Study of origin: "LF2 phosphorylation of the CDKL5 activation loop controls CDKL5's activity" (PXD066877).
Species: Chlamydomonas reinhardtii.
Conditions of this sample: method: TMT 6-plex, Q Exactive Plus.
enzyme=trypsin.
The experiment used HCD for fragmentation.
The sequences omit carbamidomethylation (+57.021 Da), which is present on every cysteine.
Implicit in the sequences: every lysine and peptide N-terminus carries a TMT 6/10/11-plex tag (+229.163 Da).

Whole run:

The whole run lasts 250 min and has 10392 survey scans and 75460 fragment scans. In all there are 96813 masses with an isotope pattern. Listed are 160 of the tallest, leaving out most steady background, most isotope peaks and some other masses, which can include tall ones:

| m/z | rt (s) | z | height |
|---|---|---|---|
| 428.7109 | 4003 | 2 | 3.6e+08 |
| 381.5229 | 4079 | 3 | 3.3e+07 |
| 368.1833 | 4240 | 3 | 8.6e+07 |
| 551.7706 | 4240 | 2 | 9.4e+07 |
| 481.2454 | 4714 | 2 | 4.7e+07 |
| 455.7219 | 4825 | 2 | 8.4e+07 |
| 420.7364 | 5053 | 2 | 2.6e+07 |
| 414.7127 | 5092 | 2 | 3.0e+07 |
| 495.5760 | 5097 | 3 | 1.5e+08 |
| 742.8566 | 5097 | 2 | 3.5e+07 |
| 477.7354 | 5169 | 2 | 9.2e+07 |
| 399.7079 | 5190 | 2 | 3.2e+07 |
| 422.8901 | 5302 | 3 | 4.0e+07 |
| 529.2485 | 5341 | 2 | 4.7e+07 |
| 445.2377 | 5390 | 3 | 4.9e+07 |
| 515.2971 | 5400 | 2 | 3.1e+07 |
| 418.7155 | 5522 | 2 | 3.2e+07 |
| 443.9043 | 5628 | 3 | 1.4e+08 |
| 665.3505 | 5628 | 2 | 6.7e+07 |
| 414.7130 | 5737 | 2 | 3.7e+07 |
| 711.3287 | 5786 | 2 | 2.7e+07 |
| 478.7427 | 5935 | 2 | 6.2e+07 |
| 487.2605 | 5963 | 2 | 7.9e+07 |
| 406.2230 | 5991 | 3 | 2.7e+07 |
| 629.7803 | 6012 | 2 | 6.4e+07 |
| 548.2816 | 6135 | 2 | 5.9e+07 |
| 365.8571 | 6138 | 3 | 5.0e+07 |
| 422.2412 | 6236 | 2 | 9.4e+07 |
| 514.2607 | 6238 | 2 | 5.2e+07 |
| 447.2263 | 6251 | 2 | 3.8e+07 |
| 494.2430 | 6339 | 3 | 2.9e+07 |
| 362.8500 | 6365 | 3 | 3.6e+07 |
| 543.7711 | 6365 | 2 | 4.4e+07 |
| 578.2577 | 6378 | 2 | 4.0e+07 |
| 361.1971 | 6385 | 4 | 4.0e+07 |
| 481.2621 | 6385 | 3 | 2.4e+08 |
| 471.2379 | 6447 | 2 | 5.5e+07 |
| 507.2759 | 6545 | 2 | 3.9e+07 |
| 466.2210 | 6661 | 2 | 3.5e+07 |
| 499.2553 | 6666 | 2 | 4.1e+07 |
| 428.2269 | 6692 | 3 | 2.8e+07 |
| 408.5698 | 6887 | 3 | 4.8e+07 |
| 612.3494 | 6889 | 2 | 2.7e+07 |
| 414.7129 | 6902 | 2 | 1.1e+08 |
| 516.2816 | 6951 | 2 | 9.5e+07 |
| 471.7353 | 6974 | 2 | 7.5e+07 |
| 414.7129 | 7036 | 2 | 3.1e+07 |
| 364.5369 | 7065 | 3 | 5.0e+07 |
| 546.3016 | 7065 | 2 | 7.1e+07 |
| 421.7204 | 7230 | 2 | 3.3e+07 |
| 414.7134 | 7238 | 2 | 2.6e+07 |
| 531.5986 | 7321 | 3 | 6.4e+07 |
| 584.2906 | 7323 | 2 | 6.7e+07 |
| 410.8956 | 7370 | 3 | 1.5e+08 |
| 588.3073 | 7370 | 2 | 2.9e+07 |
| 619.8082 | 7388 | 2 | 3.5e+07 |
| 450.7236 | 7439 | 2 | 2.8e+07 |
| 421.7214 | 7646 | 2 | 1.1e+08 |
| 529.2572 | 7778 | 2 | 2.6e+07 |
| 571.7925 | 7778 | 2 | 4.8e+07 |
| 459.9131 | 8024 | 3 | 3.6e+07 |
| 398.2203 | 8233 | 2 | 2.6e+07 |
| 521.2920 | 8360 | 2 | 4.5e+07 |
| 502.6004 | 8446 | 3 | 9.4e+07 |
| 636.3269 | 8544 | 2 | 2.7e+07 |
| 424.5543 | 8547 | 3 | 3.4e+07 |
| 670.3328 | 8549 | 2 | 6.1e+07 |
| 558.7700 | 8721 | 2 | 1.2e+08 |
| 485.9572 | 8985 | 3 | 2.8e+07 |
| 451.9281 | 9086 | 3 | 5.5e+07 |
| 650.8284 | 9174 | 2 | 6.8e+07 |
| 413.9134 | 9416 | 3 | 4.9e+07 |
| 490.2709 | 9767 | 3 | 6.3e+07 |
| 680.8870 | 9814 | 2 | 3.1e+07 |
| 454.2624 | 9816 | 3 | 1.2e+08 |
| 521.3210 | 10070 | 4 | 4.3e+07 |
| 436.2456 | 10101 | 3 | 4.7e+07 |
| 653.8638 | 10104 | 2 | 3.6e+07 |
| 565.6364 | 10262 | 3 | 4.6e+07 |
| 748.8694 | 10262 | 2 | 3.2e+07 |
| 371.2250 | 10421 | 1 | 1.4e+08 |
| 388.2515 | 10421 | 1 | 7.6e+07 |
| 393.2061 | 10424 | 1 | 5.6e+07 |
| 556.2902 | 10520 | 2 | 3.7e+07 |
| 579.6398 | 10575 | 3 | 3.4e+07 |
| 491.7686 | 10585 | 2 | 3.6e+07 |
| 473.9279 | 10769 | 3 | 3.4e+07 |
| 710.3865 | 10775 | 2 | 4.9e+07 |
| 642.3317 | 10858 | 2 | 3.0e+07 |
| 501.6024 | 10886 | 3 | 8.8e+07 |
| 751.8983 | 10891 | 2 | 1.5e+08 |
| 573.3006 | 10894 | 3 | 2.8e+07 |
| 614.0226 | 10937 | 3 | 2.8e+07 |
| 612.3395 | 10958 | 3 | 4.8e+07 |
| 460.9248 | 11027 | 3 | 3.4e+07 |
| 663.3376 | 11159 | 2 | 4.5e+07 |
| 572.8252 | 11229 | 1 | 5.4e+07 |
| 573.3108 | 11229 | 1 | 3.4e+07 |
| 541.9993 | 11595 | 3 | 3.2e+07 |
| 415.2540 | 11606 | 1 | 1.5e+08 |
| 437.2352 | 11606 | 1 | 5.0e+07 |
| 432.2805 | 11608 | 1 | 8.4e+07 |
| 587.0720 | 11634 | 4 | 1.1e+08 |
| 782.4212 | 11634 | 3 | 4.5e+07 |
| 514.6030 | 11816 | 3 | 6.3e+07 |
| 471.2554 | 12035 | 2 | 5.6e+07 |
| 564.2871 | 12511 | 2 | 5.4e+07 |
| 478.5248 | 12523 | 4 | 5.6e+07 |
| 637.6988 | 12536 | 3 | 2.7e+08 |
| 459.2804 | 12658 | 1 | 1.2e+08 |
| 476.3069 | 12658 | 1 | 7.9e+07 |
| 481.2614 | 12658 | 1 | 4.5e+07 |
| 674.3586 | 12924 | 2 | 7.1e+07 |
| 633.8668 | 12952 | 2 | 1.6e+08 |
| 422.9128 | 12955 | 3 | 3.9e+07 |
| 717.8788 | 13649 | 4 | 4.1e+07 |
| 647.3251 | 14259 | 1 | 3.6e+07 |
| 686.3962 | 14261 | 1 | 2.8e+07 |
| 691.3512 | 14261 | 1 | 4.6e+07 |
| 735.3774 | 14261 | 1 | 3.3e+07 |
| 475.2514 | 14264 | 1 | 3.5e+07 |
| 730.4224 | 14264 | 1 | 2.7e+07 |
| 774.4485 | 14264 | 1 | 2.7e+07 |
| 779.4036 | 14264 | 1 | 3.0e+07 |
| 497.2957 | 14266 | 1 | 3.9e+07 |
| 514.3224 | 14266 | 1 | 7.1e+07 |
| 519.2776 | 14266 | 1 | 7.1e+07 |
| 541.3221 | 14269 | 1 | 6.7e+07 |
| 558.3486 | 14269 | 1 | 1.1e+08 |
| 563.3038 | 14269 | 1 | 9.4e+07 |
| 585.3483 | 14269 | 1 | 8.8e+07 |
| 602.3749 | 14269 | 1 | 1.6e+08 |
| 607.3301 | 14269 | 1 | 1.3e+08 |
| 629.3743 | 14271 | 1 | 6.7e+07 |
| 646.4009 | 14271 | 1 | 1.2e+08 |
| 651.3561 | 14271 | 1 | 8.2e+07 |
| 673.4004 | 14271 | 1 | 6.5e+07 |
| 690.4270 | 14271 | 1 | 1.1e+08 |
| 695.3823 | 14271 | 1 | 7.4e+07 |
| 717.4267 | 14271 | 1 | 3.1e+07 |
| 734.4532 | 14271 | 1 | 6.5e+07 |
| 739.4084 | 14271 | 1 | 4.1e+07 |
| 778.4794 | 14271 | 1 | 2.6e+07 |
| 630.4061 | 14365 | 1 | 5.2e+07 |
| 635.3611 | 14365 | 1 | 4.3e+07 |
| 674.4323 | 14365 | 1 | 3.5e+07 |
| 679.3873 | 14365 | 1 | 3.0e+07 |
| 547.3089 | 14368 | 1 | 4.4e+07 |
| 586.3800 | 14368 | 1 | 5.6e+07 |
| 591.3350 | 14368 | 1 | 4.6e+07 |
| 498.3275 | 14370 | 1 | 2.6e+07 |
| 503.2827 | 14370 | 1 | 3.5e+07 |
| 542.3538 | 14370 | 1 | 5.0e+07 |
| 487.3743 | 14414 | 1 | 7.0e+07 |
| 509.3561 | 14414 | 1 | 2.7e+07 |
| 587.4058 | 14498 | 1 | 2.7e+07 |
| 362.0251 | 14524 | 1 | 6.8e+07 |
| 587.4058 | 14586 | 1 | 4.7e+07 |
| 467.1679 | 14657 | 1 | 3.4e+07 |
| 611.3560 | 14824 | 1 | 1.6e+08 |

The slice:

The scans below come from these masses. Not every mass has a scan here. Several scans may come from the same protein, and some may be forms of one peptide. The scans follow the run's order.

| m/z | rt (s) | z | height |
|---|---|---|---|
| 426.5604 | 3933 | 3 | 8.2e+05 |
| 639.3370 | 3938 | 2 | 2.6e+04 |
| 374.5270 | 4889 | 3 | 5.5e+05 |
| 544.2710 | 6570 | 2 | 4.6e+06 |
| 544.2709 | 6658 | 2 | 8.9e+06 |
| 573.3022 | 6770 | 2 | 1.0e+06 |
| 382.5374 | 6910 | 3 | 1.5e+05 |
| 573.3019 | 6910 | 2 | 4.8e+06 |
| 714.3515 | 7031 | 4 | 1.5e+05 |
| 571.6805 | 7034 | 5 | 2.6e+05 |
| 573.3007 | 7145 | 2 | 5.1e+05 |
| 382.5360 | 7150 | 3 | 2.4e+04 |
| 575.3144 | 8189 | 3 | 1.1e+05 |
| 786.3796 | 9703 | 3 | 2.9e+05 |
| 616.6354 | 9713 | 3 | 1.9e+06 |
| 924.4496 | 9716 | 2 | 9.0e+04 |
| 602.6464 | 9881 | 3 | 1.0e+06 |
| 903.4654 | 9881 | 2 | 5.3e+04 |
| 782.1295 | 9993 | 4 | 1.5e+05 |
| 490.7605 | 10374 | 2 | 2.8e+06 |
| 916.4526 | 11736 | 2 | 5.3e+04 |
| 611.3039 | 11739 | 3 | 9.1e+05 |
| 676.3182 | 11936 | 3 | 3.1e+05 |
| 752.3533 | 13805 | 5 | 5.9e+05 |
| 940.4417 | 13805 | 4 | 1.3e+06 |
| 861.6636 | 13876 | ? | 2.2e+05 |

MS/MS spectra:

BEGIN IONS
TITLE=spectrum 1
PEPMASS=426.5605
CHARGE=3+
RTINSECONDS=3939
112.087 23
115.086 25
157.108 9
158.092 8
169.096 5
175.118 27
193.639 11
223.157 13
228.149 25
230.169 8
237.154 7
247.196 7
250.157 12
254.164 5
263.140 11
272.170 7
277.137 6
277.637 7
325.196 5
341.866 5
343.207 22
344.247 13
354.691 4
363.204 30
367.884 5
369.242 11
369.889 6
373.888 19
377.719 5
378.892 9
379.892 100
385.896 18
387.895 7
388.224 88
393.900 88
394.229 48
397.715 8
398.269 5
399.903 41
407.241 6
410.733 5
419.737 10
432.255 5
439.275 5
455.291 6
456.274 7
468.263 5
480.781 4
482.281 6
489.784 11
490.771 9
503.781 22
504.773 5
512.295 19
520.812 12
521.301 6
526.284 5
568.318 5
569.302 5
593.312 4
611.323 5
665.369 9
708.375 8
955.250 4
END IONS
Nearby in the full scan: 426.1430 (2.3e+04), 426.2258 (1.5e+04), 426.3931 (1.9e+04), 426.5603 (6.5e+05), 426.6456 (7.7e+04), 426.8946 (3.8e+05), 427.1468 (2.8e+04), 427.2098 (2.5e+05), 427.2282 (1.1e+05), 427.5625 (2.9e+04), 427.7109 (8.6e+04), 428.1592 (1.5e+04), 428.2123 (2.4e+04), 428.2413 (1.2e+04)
Possible identities:
- RS(ph)PERPAR - 99%
Peak labels:
mz,ion
175.118,y1
343.207,y3
250.157,y4++
363.204,y6++
193.639,b1++
277.137,b2++
157.108,y1-H2O
158.092,y1-NH3
325.196,y3-H2O
482.281,y4-NH3
611.323,y5-NH3
708.375,y6-NH3
354.691,y6-NH3++
397.715,y7-H3PO4++
455.291,b2-H3PO4
228.149,b2-H3PO4++
393.900,prec-H3PO4+++
112.087,Imm-R-NH3
230.169,intact tag

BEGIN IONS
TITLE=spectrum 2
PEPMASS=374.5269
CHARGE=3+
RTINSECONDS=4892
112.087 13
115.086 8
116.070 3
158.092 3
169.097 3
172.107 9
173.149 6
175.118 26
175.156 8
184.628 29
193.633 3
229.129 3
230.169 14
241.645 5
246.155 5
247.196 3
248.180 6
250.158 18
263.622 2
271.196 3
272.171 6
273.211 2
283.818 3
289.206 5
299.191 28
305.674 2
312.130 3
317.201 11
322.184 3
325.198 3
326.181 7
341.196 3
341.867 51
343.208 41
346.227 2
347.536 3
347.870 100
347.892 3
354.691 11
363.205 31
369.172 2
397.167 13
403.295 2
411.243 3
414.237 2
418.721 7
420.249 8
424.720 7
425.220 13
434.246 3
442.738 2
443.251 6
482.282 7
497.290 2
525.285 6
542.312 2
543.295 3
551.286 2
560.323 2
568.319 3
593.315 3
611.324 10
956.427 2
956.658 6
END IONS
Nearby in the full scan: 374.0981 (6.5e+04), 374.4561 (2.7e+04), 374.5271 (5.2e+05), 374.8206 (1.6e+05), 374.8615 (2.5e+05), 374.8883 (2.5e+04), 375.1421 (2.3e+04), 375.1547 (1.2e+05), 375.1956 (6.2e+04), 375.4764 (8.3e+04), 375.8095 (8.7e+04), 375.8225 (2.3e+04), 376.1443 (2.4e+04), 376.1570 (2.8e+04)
Compared with scan 1, this peptide measures about 156.10 Da lighter. The peaks in common include that scan's y1, y3, y4++ and y6++.
Possible identities:
- S(ph)PERPAR - 99%
Peak labels:
mz,ion
175.118,y1
246.155,y2
343.208,y3
172.107,y3++
250.158,y4++
363.205,y6++
397.167,b1
158.092,y1-NH3
229.129,y2-NH3
325.198,y3-H2O
326.181,y3-NH3
482.282,y4-NH3
241.645,y4-NH3++
611.324,y5-NH3
305.674,y5-H2O++
354.691,y6-NH3++
525.285,b3-H3PO4
341.196,b4-H3PO4++
369.172,a1
341.867,prec-H3PO4+++
169.097,internal PA
112.087,Imm-R-NH3
230.169,intact tag

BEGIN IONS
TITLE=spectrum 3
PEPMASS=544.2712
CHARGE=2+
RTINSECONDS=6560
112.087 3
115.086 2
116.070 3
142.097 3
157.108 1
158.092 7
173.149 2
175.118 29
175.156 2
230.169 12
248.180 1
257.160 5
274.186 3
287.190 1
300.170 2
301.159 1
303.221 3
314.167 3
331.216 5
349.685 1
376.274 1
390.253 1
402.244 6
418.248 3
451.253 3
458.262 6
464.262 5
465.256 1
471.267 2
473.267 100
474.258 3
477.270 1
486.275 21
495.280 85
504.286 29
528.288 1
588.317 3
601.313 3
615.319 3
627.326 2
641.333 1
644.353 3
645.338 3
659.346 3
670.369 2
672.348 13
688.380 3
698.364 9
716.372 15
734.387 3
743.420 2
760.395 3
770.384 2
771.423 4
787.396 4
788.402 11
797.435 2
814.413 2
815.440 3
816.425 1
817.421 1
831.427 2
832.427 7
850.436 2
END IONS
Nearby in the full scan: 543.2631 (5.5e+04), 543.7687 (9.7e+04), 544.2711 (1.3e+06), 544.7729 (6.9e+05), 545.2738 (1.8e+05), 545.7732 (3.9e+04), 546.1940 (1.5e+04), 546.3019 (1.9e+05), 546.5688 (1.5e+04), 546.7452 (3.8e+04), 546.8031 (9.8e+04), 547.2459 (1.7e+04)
Possible identities:
- TSTS(ph)GAVR - 85%
- TST(ph)SGAVR - 10%
The site of the modification is ambiguous.
Peak labels (first sequence):
mz,ion
175.118,y1
274.186,y2
402.244,y4
331.216,b1
418.248,b2
157.108,y1-H2O
158.092,y1-NH3
257.160,y2-NH3
471.267,y5-H3PO4
659.346,y7-H3PO4
588.317,b4-H3PO4
645.338,b5-H3PO4
716.372,b6-H3PO4
815.440,b7-H3PO4
303.221,a1
390.253,a2
495.280,prec-H3PO4++
112.087,Imm-R-NH3
230.169,intact tag

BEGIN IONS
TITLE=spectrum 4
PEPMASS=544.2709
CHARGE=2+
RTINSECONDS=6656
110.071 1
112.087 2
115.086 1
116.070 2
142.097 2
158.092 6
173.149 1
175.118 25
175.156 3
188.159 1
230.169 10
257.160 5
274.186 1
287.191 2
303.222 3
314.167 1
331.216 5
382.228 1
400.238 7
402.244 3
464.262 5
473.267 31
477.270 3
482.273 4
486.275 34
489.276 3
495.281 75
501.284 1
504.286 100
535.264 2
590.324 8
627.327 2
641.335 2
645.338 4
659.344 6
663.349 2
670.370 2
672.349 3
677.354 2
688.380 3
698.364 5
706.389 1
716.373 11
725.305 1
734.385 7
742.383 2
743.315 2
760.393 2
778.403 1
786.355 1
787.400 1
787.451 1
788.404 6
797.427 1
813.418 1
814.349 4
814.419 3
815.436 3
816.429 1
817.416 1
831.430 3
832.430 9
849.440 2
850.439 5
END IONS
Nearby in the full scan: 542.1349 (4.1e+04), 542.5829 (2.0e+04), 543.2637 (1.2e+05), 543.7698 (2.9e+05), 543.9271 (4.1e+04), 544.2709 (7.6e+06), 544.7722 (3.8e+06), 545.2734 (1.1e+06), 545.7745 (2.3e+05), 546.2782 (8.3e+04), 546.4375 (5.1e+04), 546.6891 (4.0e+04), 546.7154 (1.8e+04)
Same precursor as scan 3, but 2 min later. A modification may sit on another residue here, which would move the fragments between the two sites. Shared peaks include that scan's b1, y1, y2 and y4.
Possible identities:
- TS(ph)TSGAVR - 95%
- T(ph)STSGAVR - 5%
The site of the modification is ambiguous.
Peak labels (first sequence):
mz,ion
175.118,y1
274.186,y2
402.244,y4
489.276,y5
590.324,y6
331.216,b1
743.315,b5
814.349,b6
158.092,y1-NH3
257.160,y2-NH3
659.344,y7-H3PO4
400.238,b2-H3PO4
501.284,b3-H3PO4
645.338,b5-H3PO4
725.305,b5-H2O
716.373,b6-H3PO4
815.436,b7-H3PO4
303.222,a1
786.355,a6
495.281,prec-H3PO4++
535.264,prec-H2O++
112.087,Imm-R-NH3
230.169,intact tag

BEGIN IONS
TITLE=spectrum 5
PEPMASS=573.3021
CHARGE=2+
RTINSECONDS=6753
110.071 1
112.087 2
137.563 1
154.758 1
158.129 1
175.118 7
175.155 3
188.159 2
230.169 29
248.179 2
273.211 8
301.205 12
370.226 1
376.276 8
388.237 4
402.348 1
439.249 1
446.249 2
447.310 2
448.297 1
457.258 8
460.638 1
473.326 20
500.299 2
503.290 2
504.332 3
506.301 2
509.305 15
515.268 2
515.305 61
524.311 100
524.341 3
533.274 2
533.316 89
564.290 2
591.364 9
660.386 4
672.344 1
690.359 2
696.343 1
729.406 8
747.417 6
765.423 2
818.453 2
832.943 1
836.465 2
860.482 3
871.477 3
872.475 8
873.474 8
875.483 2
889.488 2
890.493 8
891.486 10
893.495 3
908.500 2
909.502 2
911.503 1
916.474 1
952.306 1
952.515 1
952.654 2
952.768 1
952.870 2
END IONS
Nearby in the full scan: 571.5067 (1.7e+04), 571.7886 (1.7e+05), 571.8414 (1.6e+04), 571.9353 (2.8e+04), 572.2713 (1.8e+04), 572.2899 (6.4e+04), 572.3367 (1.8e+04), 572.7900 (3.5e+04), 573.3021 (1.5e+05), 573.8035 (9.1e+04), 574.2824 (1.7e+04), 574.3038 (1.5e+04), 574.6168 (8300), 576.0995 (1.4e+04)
Possible identities:
- ASS(ph)SGAK - 98%
Peak labels:
mz,ion
376.276,y1
447.310,y2
504.332,y3
591.364,y4
301.205,b1
388.237,b2
660.386,y5-H3PO4
747.417,y6-H3PO4
370.226,b2-H2O
457.258,b3-H3PO4
672.344,b6-H3PO4
273.211,a1
524.311,prec-H3PO4++
564.290,prec-H2O++
230.169,intact tag

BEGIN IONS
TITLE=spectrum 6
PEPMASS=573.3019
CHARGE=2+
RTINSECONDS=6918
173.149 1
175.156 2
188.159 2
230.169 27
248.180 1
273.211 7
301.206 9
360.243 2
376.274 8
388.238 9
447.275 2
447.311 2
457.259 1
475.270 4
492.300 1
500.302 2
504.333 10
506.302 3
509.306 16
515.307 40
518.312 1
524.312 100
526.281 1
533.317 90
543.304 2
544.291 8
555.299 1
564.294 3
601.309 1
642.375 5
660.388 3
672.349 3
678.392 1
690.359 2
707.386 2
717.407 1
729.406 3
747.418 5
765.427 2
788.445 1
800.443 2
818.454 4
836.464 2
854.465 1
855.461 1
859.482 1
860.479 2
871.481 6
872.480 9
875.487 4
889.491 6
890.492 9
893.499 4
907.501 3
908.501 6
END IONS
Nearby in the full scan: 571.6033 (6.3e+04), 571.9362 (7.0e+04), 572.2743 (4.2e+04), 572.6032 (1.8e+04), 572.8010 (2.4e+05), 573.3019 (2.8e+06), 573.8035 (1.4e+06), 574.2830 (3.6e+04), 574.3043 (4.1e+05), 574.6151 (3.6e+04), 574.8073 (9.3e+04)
Same precursor as scan 5, but 3 min later. A modification may sit on another residue here, which would move the fragments between the two sites. The peaks in common include scan 5's b1, b2, y1, y2 and y3.
Possible identities:
- ASSS(ph)GAK - 95%
Peak labels:
mz,ion
376.274,y1
447.311,y2
504.333,y3
301.206,b1
388.238,b2
475.270,b3
660.388,y5-H3PO4
747.418,y6-H3PO4
457.259,b3-H2O
544.291,b4-H3PO4
601.309,b5-H3PO4
672.349,b6-H3PO4
273.211,a1
360.243,a2
447.275,a3
524.312,prec-H3PO4++
564.294,prec-H2O++
230.169,intact tag

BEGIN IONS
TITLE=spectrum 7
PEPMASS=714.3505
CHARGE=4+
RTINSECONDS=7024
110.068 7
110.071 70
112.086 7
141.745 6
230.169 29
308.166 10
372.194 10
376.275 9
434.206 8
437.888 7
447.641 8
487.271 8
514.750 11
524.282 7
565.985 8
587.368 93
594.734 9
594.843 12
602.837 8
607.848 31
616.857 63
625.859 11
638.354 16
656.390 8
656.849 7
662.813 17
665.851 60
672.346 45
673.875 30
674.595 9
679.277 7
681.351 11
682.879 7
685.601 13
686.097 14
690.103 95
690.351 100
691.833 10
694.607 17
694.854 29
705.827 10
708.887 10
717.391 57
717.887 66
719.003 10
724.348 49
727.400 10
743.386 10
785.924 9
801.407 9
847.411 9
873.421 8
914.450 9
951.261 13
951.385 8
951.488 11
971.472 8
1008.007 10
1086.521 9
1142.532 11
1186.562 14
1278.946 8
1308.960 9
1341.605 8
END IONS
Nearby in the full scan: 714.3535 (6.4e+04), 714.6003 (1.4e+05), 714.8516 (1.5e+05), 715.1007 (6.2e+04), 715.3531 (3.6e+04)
Possible identities:
- AGEGAGAGGGGGGTHSAAASRPHS(ph)PGGK - 85%
Peak labels:
mz,ion
376.275,y1
587.368,y4
487.271,b3
672.346,b6
743.386,b7
914.450,b10
971.472,b11
1186.562,b14
705.827,b16++
656.390,y5-H3PO4
873.421,y6-H2O
602.837,y10-H3PO4++
638.354,y11-H3PO4++
673.875,y12-H3PO4++
717.391,y13-H3PO4++
785.924,y14-H3PO4++
110.071,Imm-H
112.086,Imm-R-NH3
230.169,intact tag
717.887,y13-H3PO4++ iso1

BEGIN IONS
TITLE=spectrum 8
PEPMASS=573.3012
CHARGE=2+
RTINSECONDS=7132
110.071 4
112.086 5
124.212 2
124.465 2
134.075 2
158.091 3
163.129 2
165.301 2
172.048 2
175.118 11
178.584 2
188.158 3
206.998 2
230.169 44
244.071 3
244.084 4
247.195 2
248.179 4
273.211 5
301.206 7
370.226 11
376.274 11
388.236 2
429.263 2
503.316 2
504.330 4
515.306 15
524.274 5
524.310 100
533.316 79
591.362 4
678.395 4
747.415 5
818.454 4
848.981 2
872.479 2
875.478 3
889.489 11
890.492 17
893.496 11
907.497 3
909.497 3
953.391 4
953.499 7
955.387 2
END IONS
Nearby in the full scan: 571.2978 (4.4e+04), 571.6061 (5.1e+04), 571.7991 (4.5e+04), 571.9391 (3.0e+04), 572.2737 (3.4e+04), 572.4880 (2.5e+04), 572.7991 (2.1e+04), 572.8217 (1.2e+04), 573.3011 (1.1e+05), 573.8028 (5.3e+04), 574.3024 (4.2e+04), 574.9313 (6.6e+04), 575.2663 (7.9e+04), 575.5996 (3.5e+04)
Same precursor as scan 6, but 4 min later. A modification may sit on another residue here, which would move the fragments between the two sites. Recurring here: scan 6's b1, y1 and y3.
Possible identities:
- AS(ph)SSGAK - 85%
- ASS(ph)SGAK - 15%
The site of the modification is ambiguous.
Peak labels (first sequence):
mz,ion
376.274,y1
504.330,y3
591.362,y4
678.395,y5
301.206,b1
747.415,y6-H3PO4
370.226,b2-H3PO4
273.211,a1
524.310,prec-H3PO4++
230.169,intact tag

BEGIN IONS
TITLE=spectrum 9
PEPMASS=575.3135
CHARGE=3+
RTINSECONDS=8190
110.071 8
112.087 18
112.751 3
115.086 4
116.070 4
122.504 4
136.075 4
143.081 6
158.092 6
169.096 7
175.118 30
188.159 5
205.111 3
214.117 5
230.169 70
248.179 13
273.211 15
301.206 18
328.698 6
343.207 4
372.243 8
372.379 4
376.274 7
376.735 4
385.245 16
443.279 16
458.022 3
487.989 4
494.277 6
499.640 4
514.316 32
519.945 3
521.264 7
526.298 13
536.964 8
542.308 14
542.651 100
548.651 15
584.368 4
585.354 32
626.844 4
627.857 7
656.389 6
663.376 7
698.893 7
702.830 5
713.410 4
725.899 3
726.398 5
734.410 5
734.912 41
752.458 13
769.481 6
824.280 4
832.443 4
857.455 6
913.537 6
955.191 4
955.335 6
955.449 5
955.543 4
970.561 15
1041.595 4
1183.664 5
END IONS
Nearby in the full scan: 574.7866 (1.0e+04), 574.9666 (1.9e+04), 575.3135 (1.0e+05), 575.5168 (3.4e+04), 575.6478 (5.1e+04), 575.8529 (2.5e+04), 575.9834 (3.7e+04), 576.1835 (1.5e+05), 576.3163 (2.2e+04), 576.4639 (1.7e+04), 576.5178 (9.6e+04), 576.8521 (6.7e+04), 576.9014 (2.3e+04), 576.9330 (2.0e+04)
Possible identities:
- AAAAAAGGSPAKS(ph)R - 98%
Peak labels:
mz,ion
175.118,y1
301.206,b1
372.243,b2
443.279,b3
514.316,b4
585.354,b5
656.389,b6
713.410,b7
857.455,b9
158.092,y1-NH3
769.481,y5-H3PO4
385.245,y5-H3PO4++
913.537,y7-H3PO4
970.561,y8-H3PO4
1041.595,y9-H3PO4
1183.664,y11-H3PO4
627.857,y12-H3PO4++
663.376,y13-H3PO4++
273.211,a1
542.651,prec-H3PO4+++
115.086,internal AA-CO
143.081,internal AA
169.096,internal PA
214.117,internal AAA
112.087,Imm-R-NH3
230.169,intact tag

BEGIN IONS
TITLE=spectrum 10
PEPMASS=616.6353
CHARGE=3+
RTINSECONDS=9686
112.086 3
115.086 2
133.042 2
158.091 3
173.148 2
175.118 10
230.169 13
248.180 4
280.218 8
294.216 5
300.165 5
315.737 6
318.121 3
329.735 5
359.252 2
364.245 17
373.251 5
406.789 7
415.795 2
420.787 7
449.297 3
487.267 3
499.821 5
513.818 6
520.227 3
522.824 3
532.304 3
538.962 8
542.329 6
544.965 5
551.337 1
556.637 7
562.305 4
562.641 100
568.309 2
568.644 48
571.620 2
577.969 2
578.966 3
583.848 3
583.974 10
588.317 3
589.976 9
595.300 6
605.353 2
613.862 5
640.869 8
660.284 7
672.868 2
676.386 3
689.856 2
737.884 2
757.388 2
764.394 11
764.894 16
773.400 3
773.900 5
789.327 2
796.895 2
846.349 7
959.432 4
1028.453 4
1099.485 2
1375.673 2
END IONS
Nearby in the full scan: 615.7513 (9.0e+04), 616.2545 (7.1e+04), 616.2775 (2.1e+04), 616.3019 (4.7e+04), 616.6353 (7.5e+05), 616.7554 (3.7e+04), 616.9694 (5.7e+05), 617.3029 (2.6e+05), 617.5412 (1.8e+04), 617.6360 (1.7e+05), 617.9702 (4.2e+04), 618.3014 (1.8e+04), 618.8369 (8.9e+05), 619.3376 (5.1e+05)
Possible identities:
- KAS(ph)LGEGM(ox)NACR - 99%
Peak labels:
mz,ion
175.118,y1
520.227,y4
294.216,b1++
329.735,b2++
158.091,y1-NH3
318.121,y2-NH3
660.284,y6-CH4SO
789.327,y7-CH4SO
846.349,y8-CH4SO
959.432,y9-CH4SO
364.245,b3-H3PO4++
420.787,b4-H3PO4++
449.297,b5-H3PO4++
513.818,b6-H3PO4++
542.329,b7-H3PO4++
672.868,b9-H3PO4++
583.974,prec-H3PO4+++
595.300,prec-CH4SO+++
112.086,Imm-R-NH3
133.042,Imm-C(cam)
230.169,intact tag

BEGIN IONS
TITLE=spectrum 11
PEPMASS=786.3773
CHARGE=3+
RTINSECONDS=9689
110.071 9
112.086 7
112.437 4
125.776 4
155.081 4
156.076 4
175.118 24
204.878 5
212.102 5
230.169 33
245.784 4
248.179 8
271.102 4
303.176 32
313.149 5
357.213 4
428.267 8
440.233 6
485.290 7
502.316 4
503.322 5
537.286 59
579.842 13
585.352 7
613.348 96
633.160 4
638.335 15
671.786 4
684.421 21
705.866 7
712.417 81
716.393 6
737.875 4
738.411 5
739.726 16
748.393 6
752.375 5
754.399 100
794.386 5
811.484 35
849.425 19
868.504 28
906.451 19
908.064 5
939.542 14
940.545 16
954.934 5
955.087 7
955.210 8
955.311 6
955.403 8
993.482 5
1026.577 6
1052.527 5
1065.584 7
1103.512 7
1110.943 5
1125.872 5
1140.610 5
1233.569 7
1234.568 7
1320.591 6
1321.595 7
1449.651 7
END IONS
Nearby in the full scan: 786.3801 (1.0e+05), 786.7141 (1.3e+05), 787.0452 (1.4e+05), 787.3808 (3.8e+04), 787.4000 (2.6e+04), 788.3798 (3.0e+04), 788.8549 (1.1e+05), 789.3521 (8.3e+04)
Possible identities:
- PTGQVVGASGGS(ph)GSGPNTPHGAR - 90%
- PTGQVVGASGGSGS(ph)GPNTPHGAR - 10%
The site of the modification is ambiguous.
Peak labels (first sequence):
mz,ion
175.118,y1
303.176,y3
440.233,y4
537.286,y5
638.335,y6
752.375,y7
849.425,y8
906.451,y9
993.482,y10
428.267,b2
485.290,b3
613.348,b4
712.417,b5
811.484,b6
868.504,b7
939.542,b8
1026.577,b9
1140.610,b11
1233.569,y14-H3PO4
1320.591,y15-H3PO4
1065.584,b10-H2O
585.352,a4
684.421,a5
155.081,internal GP
212.102,internal PN
313.149,internal PNT
110.071,Imm-H
112.086,Imm-R-NH3
230.169,intact tag
940.545,b8 iso1
1234.568,y14-H3PO4 iso1
1321.595,y15-H3PO4 iso1

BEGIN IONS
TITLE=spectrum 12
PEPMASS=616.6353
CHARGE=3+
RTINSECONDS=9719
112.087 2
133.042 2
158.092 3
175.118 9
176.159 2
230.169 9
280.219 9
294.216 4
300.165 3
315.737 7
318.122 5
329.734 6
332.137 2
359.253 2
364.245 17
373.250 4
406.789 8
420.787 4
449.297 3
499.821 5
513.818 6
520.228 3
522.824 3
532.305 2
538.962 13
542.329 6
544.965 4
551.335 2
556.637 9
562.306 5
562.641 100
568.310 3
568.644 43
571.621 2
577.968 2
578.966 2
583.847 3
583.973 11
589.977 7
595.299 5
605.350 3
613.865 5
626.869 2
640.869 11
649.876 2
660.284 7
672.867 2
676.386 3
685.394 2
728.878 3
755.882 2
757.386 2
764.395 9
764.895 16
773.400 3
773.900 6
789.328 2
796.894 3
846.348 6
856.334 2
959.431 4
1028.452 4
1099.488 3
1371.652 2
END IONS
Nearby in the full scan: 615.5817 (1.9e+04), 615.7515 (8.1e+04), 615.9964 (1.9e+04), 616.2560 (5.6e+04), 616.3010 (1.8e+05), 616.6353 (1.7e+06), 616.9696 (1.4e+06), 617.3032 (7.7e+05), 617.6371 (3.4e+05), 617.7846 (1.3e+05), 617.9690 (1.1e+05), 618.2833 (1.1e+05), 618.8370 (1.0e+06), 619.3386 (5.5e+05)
Same precursor as scan 10. The peaks in common include scan 10's b1++, b2++, y1 and y4.
Possible identities:
- KAS(ph)LGEGM(ox)NACR - 99%
Peak labels:
mz,ion
175.118,y1
520.228,y4
294.216,b1++
329.734,b2++
158.092,y1-NH3
318.122,y2-NH3
660.284,y6-CH4SO
789.328,y7-CH4SO
846.348,y8-CH4SO
959.431,y9-CH4SO
364.245,b3-H3PO4++
420.787,b4-H3PO4++
449.297,b5-H3PO4++
513.818,b6-H3PO4++
542.329,b7-H3PO4++
672.867,b9-H3PO4++
583.973,prec-H3PO4+++
595.299,prec-CH4SO+++
112.087,Imm-R-NH3
133.042,Imm-C(cam)
230.169,intact tag

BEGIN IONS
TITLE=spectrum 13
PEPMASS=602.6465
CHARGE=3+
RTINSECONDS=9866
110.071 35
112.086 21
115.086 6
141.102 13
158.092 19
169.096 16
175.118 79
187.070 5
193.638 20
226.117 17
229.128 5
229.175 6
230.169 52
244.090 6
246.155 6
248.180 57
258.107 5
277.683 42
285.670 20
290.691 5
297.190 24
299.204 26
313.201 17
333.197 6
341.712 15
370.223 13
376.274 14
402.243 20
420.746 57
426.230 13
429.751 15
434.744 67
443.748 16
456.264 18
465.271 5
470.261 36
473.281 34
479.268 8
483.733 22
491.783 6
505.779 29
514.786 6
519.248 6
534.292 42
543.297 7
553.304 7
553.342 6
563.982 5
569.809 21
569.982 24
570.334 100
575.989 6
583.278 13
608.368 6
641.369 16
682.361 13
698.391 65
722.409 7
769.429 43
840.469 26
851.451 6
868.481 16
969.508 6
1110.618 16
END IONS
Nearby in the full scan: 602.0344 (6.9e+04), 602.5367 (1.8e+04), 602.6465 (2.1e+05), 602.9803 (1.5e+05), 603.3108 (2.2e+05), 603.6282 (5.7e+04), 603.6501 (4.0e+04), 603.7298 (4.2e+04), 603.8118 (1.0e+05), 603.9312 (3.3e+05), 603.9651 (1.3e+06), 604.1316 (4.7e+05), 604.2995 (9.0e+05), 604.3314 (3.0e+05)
Possible identities:
- RVS(ph)AGGEAAGAPAGVAR - 99%
Peak labels:
mz,ion
175.118,y1
246.155,y2
402.243,y4
473.281,y5
570.334,y6
285.670,y6++
641.369,y7
698.391,y8
769.429,y9
840.469,y10
969.508,y11
193.638,b1++
483.733,b7++
519.248,b8++
583.278,b10++
158.092,y1-NH3
229.128,y2-NH3
553.304,y6-NH3
277.683,b3-H3PO4++
313.201,b4-H3PO4++
341.712,b5-H3PO4++
370.223,b6-H3PO4++
868.481,b7-H3PO4
434.744,b7-H3PO4++
470.261,b8-H3PO4++
505.779,b9-H3PO4++
534.292,b10-H3PO4++
569.809,b11-H3PO4++
682.361,b14-H3PO4++
569.982,prec-H3PO4+++
141.102,internal AP-CO
169.096,internal AP
187.070,internal GE
226.117,internal GAP
244.090,internal GGE
258.107,internal GEA
112.086,Imm-R-NH3
230.169,intact tag

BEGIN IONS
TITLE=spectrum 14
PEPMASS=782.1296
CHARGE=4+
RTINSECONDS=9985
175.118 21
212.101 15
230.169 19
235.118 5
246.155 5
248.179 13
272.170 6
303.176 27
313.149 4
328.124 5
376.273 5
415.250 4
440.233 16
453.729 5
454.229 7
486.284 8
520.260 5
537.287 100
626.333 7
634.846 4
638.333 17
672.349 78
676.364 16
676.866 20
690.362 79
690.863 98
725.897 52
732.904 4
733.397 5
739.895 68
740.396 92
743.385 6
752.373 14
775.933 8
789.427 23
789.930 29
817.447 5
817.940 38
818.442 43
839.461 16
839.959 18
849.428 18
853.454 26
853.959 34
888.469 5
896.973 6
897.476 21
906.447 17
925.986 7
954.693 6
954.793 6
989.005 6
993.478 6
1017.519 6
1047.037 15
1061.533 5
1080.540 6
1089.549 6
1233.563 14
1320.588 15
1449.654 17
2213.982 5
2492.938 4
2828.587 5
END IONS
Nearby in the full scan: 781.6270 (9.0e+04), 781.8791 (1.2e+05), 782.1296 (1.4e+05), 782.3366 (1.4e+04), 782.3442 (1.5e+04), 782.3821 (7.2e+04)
Possible identities:
- GGAAADAPRPTGQVVGASGGS(ph)GSGPNTPHGAR isolated at M+2 - 85%
- GGAAADAPRPTGQVVGASGGSGS(ph)GPNTPHGAR isolated at M+2 - 15%
The site of the modification is ambiguous.
Peak labels (first sequence):
mz,ion
175.118,y1
246.155,y2
303.176,y3
440.233,y4
537.287,y5
638.333,y6
752.373,y7
849.428,y8
906.447,y9
453.729,y9++
993.478,y10
415.250,b3
486.284,b4
672.349,b6
743.385,b7
626.333,b12++
690.362,b13++
739.895,b14++
789.427,b15++
817.940,b16++
853.454,b17++
896.973,b18++
520.260,y5-NH3
1233.563,y14-H3PO4
1320.588,y15-H3PO4
888.469,b18-NH3++
212.101,internal PN
235.118,internal PH
313.149,internal PNT
230.169,intact tag
454.229,y9++ iso1
690.863,b13++ iso1
740.396,b14++ iso1
789.930,b15++ iso1
818.442,b16++ iso1
853.959,b17++ iso1
897.476,b18++ iso1

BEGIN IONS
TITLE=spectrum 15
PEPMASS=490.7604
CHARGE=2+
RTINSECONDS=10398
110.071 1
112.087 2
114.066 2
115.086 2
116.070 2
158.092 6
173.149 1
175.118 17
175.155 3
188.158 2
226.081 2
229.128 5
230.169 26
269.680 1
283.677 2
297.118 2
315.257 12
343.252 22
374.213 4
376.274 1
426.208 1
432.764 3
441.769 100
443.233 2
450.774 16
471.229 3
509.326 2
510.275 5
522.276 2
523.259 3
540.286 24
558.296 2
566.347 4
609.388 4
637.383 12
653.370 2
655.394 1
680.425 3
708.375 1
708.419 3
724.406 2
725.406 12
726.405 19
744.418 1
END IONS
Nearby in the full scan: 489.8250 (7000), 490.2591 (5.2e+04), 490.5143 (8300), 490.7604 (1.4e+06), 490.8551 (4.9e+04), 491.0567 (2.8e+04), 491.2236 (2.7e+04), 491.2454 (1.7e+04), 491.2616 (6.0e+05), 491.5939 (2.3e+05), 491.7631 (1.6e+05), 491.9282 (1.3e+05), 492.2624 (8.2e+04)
Possible identities:
- LPS(ph)GAAR - 95%
Peak labels:
mz,ion
175.118,y1
374.213,y4
343.252,b1
158.092,y1-NH3
229.128,y2-NH3
443.233,y5-H3PO4
540.286,y6-H3PO4
509.326,b3-H3PO4
566.347,b4-H3PO4
637.383,b5-H3PO4
708.419,b6-H3PO4
315.257,a1
441.769,prec-H3PO4++
112.087,Imm-R-NH3
230.169,intact tag

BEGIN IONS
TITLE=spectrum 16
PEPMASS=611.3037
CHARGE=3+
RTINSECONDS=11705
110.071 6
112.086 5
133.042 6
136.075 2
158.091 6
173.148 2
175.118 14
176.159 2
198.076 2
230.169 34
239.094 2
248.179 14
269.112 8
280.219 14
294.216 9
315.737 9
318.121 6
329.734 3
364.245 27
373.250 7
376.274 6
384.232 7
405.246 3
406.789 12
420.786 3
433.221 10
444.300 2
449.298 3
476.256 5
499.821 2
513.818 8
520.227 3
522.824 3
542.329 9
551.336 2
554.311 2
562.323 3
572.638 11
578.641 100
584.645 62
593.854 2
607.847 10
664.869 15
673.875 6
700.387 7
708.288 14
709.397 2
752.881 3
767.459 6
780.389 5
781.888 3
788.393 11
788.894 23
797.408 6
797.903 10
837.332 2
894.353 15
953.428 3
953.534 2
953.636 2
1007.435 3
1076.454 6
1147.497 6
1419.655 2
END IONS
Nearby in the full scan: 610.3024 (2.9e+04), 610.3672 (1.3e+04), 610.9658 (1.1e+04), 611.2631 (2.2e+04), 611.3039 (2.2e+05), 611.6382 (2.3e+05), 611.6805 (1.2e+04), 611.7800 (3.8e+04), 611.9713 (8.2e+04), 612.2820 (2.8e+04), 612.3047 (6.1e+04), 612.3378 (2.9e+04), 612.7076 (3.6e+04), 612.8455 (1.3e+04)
Relative to scan 10, the neutral mass is about 15.99 Da lighter. The peaks in common include that scan's b1++, b2++, y1 and y4.
Possible identities:
- KAS(ph)LGEGMNACR - 99%
Peak labels:
mz,ion
175.118,y1
520.227,y4
708.288,y6
837.332,y7
894.353,y8
1007.435,y9
294.216,b1++
329.734,b2++
158.091,y1-NH3
318.121,y2-NH3
1076.454,y10-H3PO4
1147.497,y11-H3PO4
364.245,b3-H3PO4++
420.786,b4-H3PO4++
449.298,b5-H3PO4++
513.818,b6-H3PO4++
542.329,b7-H3PO4++
607.847,b8-H3PO4++
664.869,b9-H3PO4++
700.387,b10-H3PO4++
578.641,prec-H3PO4+++
112.086,Imm-R-NH3
133.042,Imm-C(cam)
230.169,intact tag

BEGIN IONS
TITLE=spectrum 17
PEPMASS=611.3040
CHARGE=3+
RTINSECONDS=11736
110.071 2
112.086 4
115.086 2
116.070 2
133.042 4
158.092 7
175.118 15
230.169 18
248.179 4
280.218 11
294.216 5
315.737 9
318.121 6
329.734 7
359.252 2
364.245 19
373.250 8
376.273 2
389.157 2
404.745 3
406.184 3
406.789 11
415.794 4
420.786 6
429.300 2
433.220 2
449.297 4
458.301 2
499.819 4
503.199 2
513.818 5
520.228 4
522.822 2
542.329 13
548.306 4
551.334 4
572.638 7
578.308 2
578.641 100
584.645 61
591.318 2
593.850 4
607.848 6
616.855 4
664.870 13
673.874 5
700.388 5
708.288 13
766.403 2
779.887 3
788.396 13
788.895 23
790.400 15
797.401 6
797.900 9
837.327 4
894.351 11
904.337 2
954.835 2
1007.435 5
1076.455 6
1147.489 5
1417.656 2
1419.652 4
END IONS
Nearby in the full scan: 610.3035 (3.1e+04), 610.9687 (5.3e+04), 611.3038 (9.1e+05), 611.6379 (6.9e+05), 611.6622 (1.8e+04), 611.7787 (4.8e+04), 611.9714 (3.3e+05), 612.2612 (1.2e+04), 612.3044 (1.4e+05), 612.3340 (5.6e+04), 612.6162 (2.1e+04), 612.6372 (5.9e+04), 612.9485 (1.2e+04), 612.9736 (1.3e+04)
The same precursor as scan 16. The peaks in common include scan 16's b1++, b2++, y1, y4, y6, y7, y8 and y9.
Possible identities:
- KAS(ph)LGEGMNACR - 99%
Peak labels:
mz,ion
175.118,y1
406.184,y3
520.228,y4
708.288,y6
837.327,y7
894.351,y8
1007.435,y9
294.216,b1++
329.734,b2++
591.318,b7++
158.092,y1-NH3
318.121,y2-NH3
389.157,y3-NH3
503.199,y4-NH3
1076.455,y10-H3PO4
1147.489,y11-H3PO4
364.245,b3-H3PO4++
420.786,b4-H3PO4++
449.297,b5-H3PO4++
513.818,b6-H3PO4++
542.329,b7-H3PO4++
607.848,b8-H3PO4++
664.870,b9-H3PO4++
700.388,b10-H3PO4++
578.641,prec-H3PO4+++
112.086,Imm-R-NH3
133.042,Imm-C(cam)
230.169,intact tag

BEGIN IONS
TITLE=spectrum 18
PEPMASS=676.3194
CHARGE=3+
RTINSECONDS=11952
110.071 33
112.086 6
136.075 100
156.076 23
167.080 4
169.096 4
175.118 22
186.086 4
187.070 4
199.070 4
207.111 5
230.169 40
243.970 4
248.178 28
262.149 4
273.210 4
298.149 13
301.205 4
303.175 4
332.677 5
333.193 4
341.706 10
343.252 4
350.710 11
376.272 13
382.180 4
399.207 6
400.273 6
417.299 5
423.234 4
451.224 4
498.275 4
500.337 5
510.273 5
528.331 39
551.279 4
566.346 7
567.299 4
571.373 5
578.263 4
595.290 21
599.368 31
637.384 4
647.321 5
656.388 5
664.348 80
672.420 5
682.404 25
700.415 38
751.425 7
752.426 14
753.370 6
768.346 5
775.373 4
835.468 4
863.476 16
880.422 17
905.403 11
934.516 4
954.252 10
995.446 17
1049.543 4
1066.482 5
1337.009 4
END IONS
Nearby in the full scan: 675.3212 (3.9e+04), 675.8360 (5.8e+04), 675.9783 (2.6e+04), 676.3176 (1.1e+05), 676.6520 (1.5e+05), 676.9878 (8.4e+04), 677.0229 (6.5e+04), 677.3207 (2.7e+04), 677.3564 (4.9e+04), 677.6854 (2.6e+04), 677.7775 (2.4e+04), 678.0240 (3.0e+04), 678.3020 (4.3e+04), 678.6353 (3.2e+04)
Possible identities:
- LGQATYADSEPS(ph)VHSR - 99%
Peak labels:
mz,ion
175.118,y1
262.149,y2
399.207,y3
498.275,y4
343.252,b1
400.273,b2
528.331,b3
599.368,b4
700.415,b5
863.476,b6
934.516,b7
1049.543,b8
382.180,y3-NH3
567.299,y5-H3PO4
664.348,y6-H3PO4
332.677,y6-H3PO4++
880.422,y8-H3PO4
995.446,y9-H3PO4
1066.482,y10-H3PO4
682.404,b5-H2O
500.337,a3
571.373,a4
672.420,a5
186.086,internal GQ
187.070,internal AD
110.071,Imm-H
112.086,Imm-R-NH3
136.075,Imm-Y
230.169,intact tag

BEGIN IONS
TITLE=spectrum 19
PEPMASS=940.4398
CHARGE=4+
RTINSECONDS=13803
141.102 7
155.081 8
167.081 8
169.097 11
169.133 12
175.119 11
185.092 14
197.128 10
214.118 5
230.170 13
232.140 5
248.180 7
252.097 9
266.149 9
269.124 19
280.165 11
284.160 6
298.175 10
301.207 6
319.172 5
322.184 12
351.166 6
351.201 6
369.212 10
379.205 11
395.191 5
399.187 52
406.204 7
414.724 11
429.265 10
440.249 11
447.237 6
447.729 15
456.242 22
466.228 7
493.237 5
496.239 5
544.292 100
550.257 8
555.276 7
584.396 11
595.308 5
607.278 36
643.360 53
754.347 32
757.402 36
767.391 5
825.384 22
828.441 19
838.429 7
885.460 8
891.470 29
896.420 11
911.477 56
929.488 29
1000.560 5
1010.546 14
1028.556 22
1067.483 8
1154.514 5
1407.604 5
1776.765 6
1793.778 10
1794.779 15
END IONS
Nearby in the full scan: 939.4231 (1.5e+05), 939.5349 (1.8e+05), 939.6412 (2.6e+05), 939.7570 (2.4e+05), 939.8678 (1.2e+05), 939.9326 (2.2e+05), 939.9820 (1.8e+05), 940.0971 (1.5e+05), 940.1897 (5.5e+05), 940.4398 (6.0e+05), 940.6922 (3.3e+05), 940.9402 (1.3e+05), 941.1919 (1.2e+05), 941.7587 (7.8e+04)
Possible identities:
- AGADVNATVPS(ph)VDPVTAAPAGGSSSNSGNAAFGGSSSGR isolated at M+2 - 30%
- AGADVNATVPSVDPVTAAPAGGSS(ph)SNSGNAAFGGSSSGR isolated at M+2 - 20%
- AGADVNATVPSVDPVTAAPAGGS(ph)SSNSGNAAFGGSSSGR isolated at M+2 - 20%
- AGADVNATVPSVDPVTAAPAGGSSS(ph)NSGNAAFGGSSSGR isolated at M+2 - 20%
The site of the modification is ambiguous.
Peak labels (first sequence):
mz,ion
175.119,y1
232.140,y2
319.172,y3
406.204,y4
493.237,y5
550.257,y6
607.278,y7
754.347,y8
825.384,y9
896.420,y10
1067.483,y12
1154.514,y13
301.207,b1
429.265,b3
544.292,b4
643.360,b5
757.402,b6
828.441,b7
929.488,b8
1028.556,b9
1793.778,y21-H2O
911.477,b8-H2O
1010.546,b9-H2O
1000.560,a9
141.102,internal AP-CO
169.097,internal AP
169.133,internal VP-CO
197.128,internal VP
214.118,internal VN
280.165,internal TVP-H2O
298.175,internal TVP
369.212,internal ATVP
440.249,internal PVTAA
230.170,intact tag
1794.779,y21-H2O iso1

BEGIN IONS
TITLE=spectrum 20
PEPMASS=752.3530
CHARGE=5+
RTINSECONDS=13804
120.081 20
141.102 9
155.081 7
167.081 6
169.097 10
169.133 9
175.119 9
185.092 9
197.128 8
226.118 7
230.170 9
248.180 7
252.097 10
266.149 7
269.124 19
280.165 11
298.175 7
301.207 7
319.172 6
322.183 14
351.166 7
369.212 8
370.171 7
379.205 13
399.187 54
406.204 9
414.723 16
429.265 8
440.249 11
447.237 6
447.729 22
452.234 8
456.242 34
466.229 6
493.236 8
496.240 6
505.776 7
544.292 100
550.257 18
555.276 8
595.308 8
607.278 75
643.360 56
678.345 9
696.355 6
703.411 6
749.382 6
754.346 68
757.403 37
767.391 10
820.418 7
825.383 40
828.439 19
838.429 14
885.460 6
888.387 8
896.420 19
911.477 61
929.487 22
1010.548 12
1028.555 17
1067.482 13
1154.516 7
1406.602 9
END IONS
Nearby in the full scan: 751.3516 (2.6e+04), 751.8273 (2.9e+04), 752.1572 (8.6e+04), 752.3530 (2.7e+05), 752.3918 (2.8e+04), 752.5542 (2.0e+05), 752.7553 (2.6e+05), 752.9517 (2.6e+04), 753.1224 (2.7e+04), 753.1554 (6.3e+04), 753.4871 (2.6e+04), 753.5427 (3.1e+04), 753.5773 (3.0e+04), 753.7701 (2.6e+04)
Possible identities:
- AGADVNATVPS(ph)VDPVTAAPAGGSSSNSGNAAFGGSSSGR isolated at M+1 - 45%
- AGADVNATVPSVDPVTAAPAGGSS(ph)SNSGNAAFGGSSSGR isolated at M+1 - 15%
- AGADVNATVPSVDPVTAAPAGGS(ph)SSNSGNAAFGGSSSGR isolated at M+1 - 10%
- AGADVNATVPSVDPVTAAPAGGSSS(ph)NSGNAAFGGSSSGR isolated at M+1 - 10%
The site of the modification is ambiguous.
Peak labels (first sequence):
mz,ion
175.119,y1
319.172,y3
406.204,y4
493.236,y5
550.257,y6
607.278,y7
754.346,y8
825.383,y9
896.420,y10
1067.482,y12
1154.516,y13
301.207,b1
429.265,b3
544.292,b4
643.360,b5
757.403,b6
828.439,b7
929.487,b8
1028.555,b9
911.477,b8-H2O
1010.548,b9-H2O
141.102,internal AP-CO
169.097,internal AP
169.133,internal VP-CO
197.128,internal VP
226.118,internal PAG
280.165,internal TVP-H2O
298.175,internal TVP
369.212,internal ATVP
370.171,internal PAGGS
440.249,internal PVTAA
120.081,Imm-F
230.170,intact tag

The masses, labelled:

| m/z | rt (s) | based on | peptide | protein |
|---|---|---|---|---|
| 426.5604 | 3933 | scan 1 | RS(ph)PERPAR | SAM domain-containing protein (A0A2K3E336) |
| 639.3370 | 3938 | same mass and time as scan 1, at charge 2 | RS(ph)PERPAR | SAM domain-containing protein (A0A2K3E336) |
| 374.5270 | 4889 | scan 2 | S(ph)PERPAR | SAM domain-containing protein (A0A2K3E336) |
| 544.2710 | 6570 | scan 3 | TSTS(ph)GAVR (site uncertain) | Uncharacterized protein (A0A2K3DTS5) |
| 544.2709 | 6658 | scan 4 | TS(ph)TSGAVR (site uncertain) | Uncharacterized protein (A0A2K3DTS5) |
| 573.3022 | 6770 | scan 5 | ASS(ph)SGAK | Uncharacterized protein (A0A2K3DTS5) |
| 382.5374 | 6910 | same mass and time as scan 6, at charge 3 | ASSS(ph)GAK | Uncharacterized protein (A0A2K3DTS5) |
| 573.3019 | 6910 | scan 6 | ASSS(ph)GAK | Uncharacterized protein (A0A2K3DTS5) |
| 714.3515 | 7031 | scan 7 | AGEGAGAGGGGGGTHSAAASRPHS(ph)PGGK | SAM domain-containing protein (A0A2K3E336) |
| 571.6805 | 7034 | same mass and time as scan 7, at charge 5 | AGEGAGAGGGGGGTHSAAASRPHS(ph)PGGK | SAM domain-containing protein (A0A2K3E336) |
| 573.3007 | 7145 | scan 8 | AS(ph)SSGAK (site uncertain) | Uncharacterized protein (A0A2K3DTS5) |
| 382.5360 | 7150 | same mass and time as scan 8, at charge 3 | AS(ph)SSGAK (site uncertain) | Uncharacterized protein (A0A2K3DTS5) |
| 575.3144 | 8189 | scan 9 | AAAAAAGGSPAKS(ph)R | SAM domain-containing protein (A0A2K3E336) |
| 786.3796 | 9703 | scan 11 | PTGQVVGASGGS(ph)GSGPNTPHGAR (site uncertain) | Uncharacterized protein (A0A2K3DTS5) |
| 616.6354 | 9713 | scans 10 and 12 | KAS(ph)LGEGM(ox)NACR | Uncharacterized protein (A0A2K3DTS5) |
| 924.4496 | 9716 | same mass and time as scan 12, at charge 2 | KAS(ph)LGEGM(ox)NACR | Uncharacterized protein (A0A2K3DTS5) |
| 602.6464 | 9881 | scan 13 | RVS(ph)AGGEAAGAPAGVAR | SAM domain-containing protein (A0A2K3E336) |
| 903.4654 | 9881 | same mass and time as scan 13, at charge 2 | RVS(ph)AGGEAAGAPAGVAR | SAM domain-containing protein (A0A2K3E336) |
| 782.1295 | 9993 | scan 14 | GGAAADAPRPTGQVVGASGGS(ph)GSGPNTPHGAR isolated at M+2 (site uncertain) | Uncharacterized protein (A0A2K3DTS5) |
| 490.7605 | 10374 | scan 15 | LPS(ph)GAAR | Uncharacterized protein (A0A2K3DTS5) |
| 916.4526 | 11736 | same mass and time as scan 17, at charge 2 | KAS(ph)LGEGMNACR | Uncharacterized protein (A0A2K3DTS5) |
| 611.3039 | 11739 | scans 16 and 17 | KAS(ph)LGEGMNACR | Uncharacterized protein (A0A2K3DTS5) |
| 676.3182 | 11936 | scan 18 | LGQATYADSEPS(ph)VHSR | Uncharacterized protein (A0A2K3DTS5) |
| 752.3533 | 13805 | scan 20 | AGADVNATVPS(ph)VDPVTAAPAGGSSSNSGNAAFGGSSSGR isolated at M+1 (site uncertain) | Uncharacterized protein (A0A2K3DTS5) |
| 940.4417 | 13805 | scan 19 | AGADVNATVPS(ph)VDPVTAAPAGGSSSNSGNAAFGGSSSGR isolated at M+2 (site uncertain) | Uncharacterized protein (A0A2K3DTS5) |
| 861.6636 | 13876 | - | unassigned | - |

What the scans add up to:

- Scans 1, 2, 7, 9 and 13: 5 peptides of SAM domain-containing protein (CHLRE_02g111850v5, A0A2K3E336). These scans cover residues 551-578, 659-666, 742-755 and 1205-1221 of its 1489 residues.
- Scans 3, 4, 5, 6, 8, 10, 11, 12, 14, 15, 16, 17, 18, 19 and 20: 8 peptides of Uncharacterized protein (CHLRE_04g215250v5, A0A2K3DTS5). These scans cover residues 137-143, 473-488, 551-558, 750-781, 1621-1659, 1823-1829 and 1852-1863 of its 2462 residues.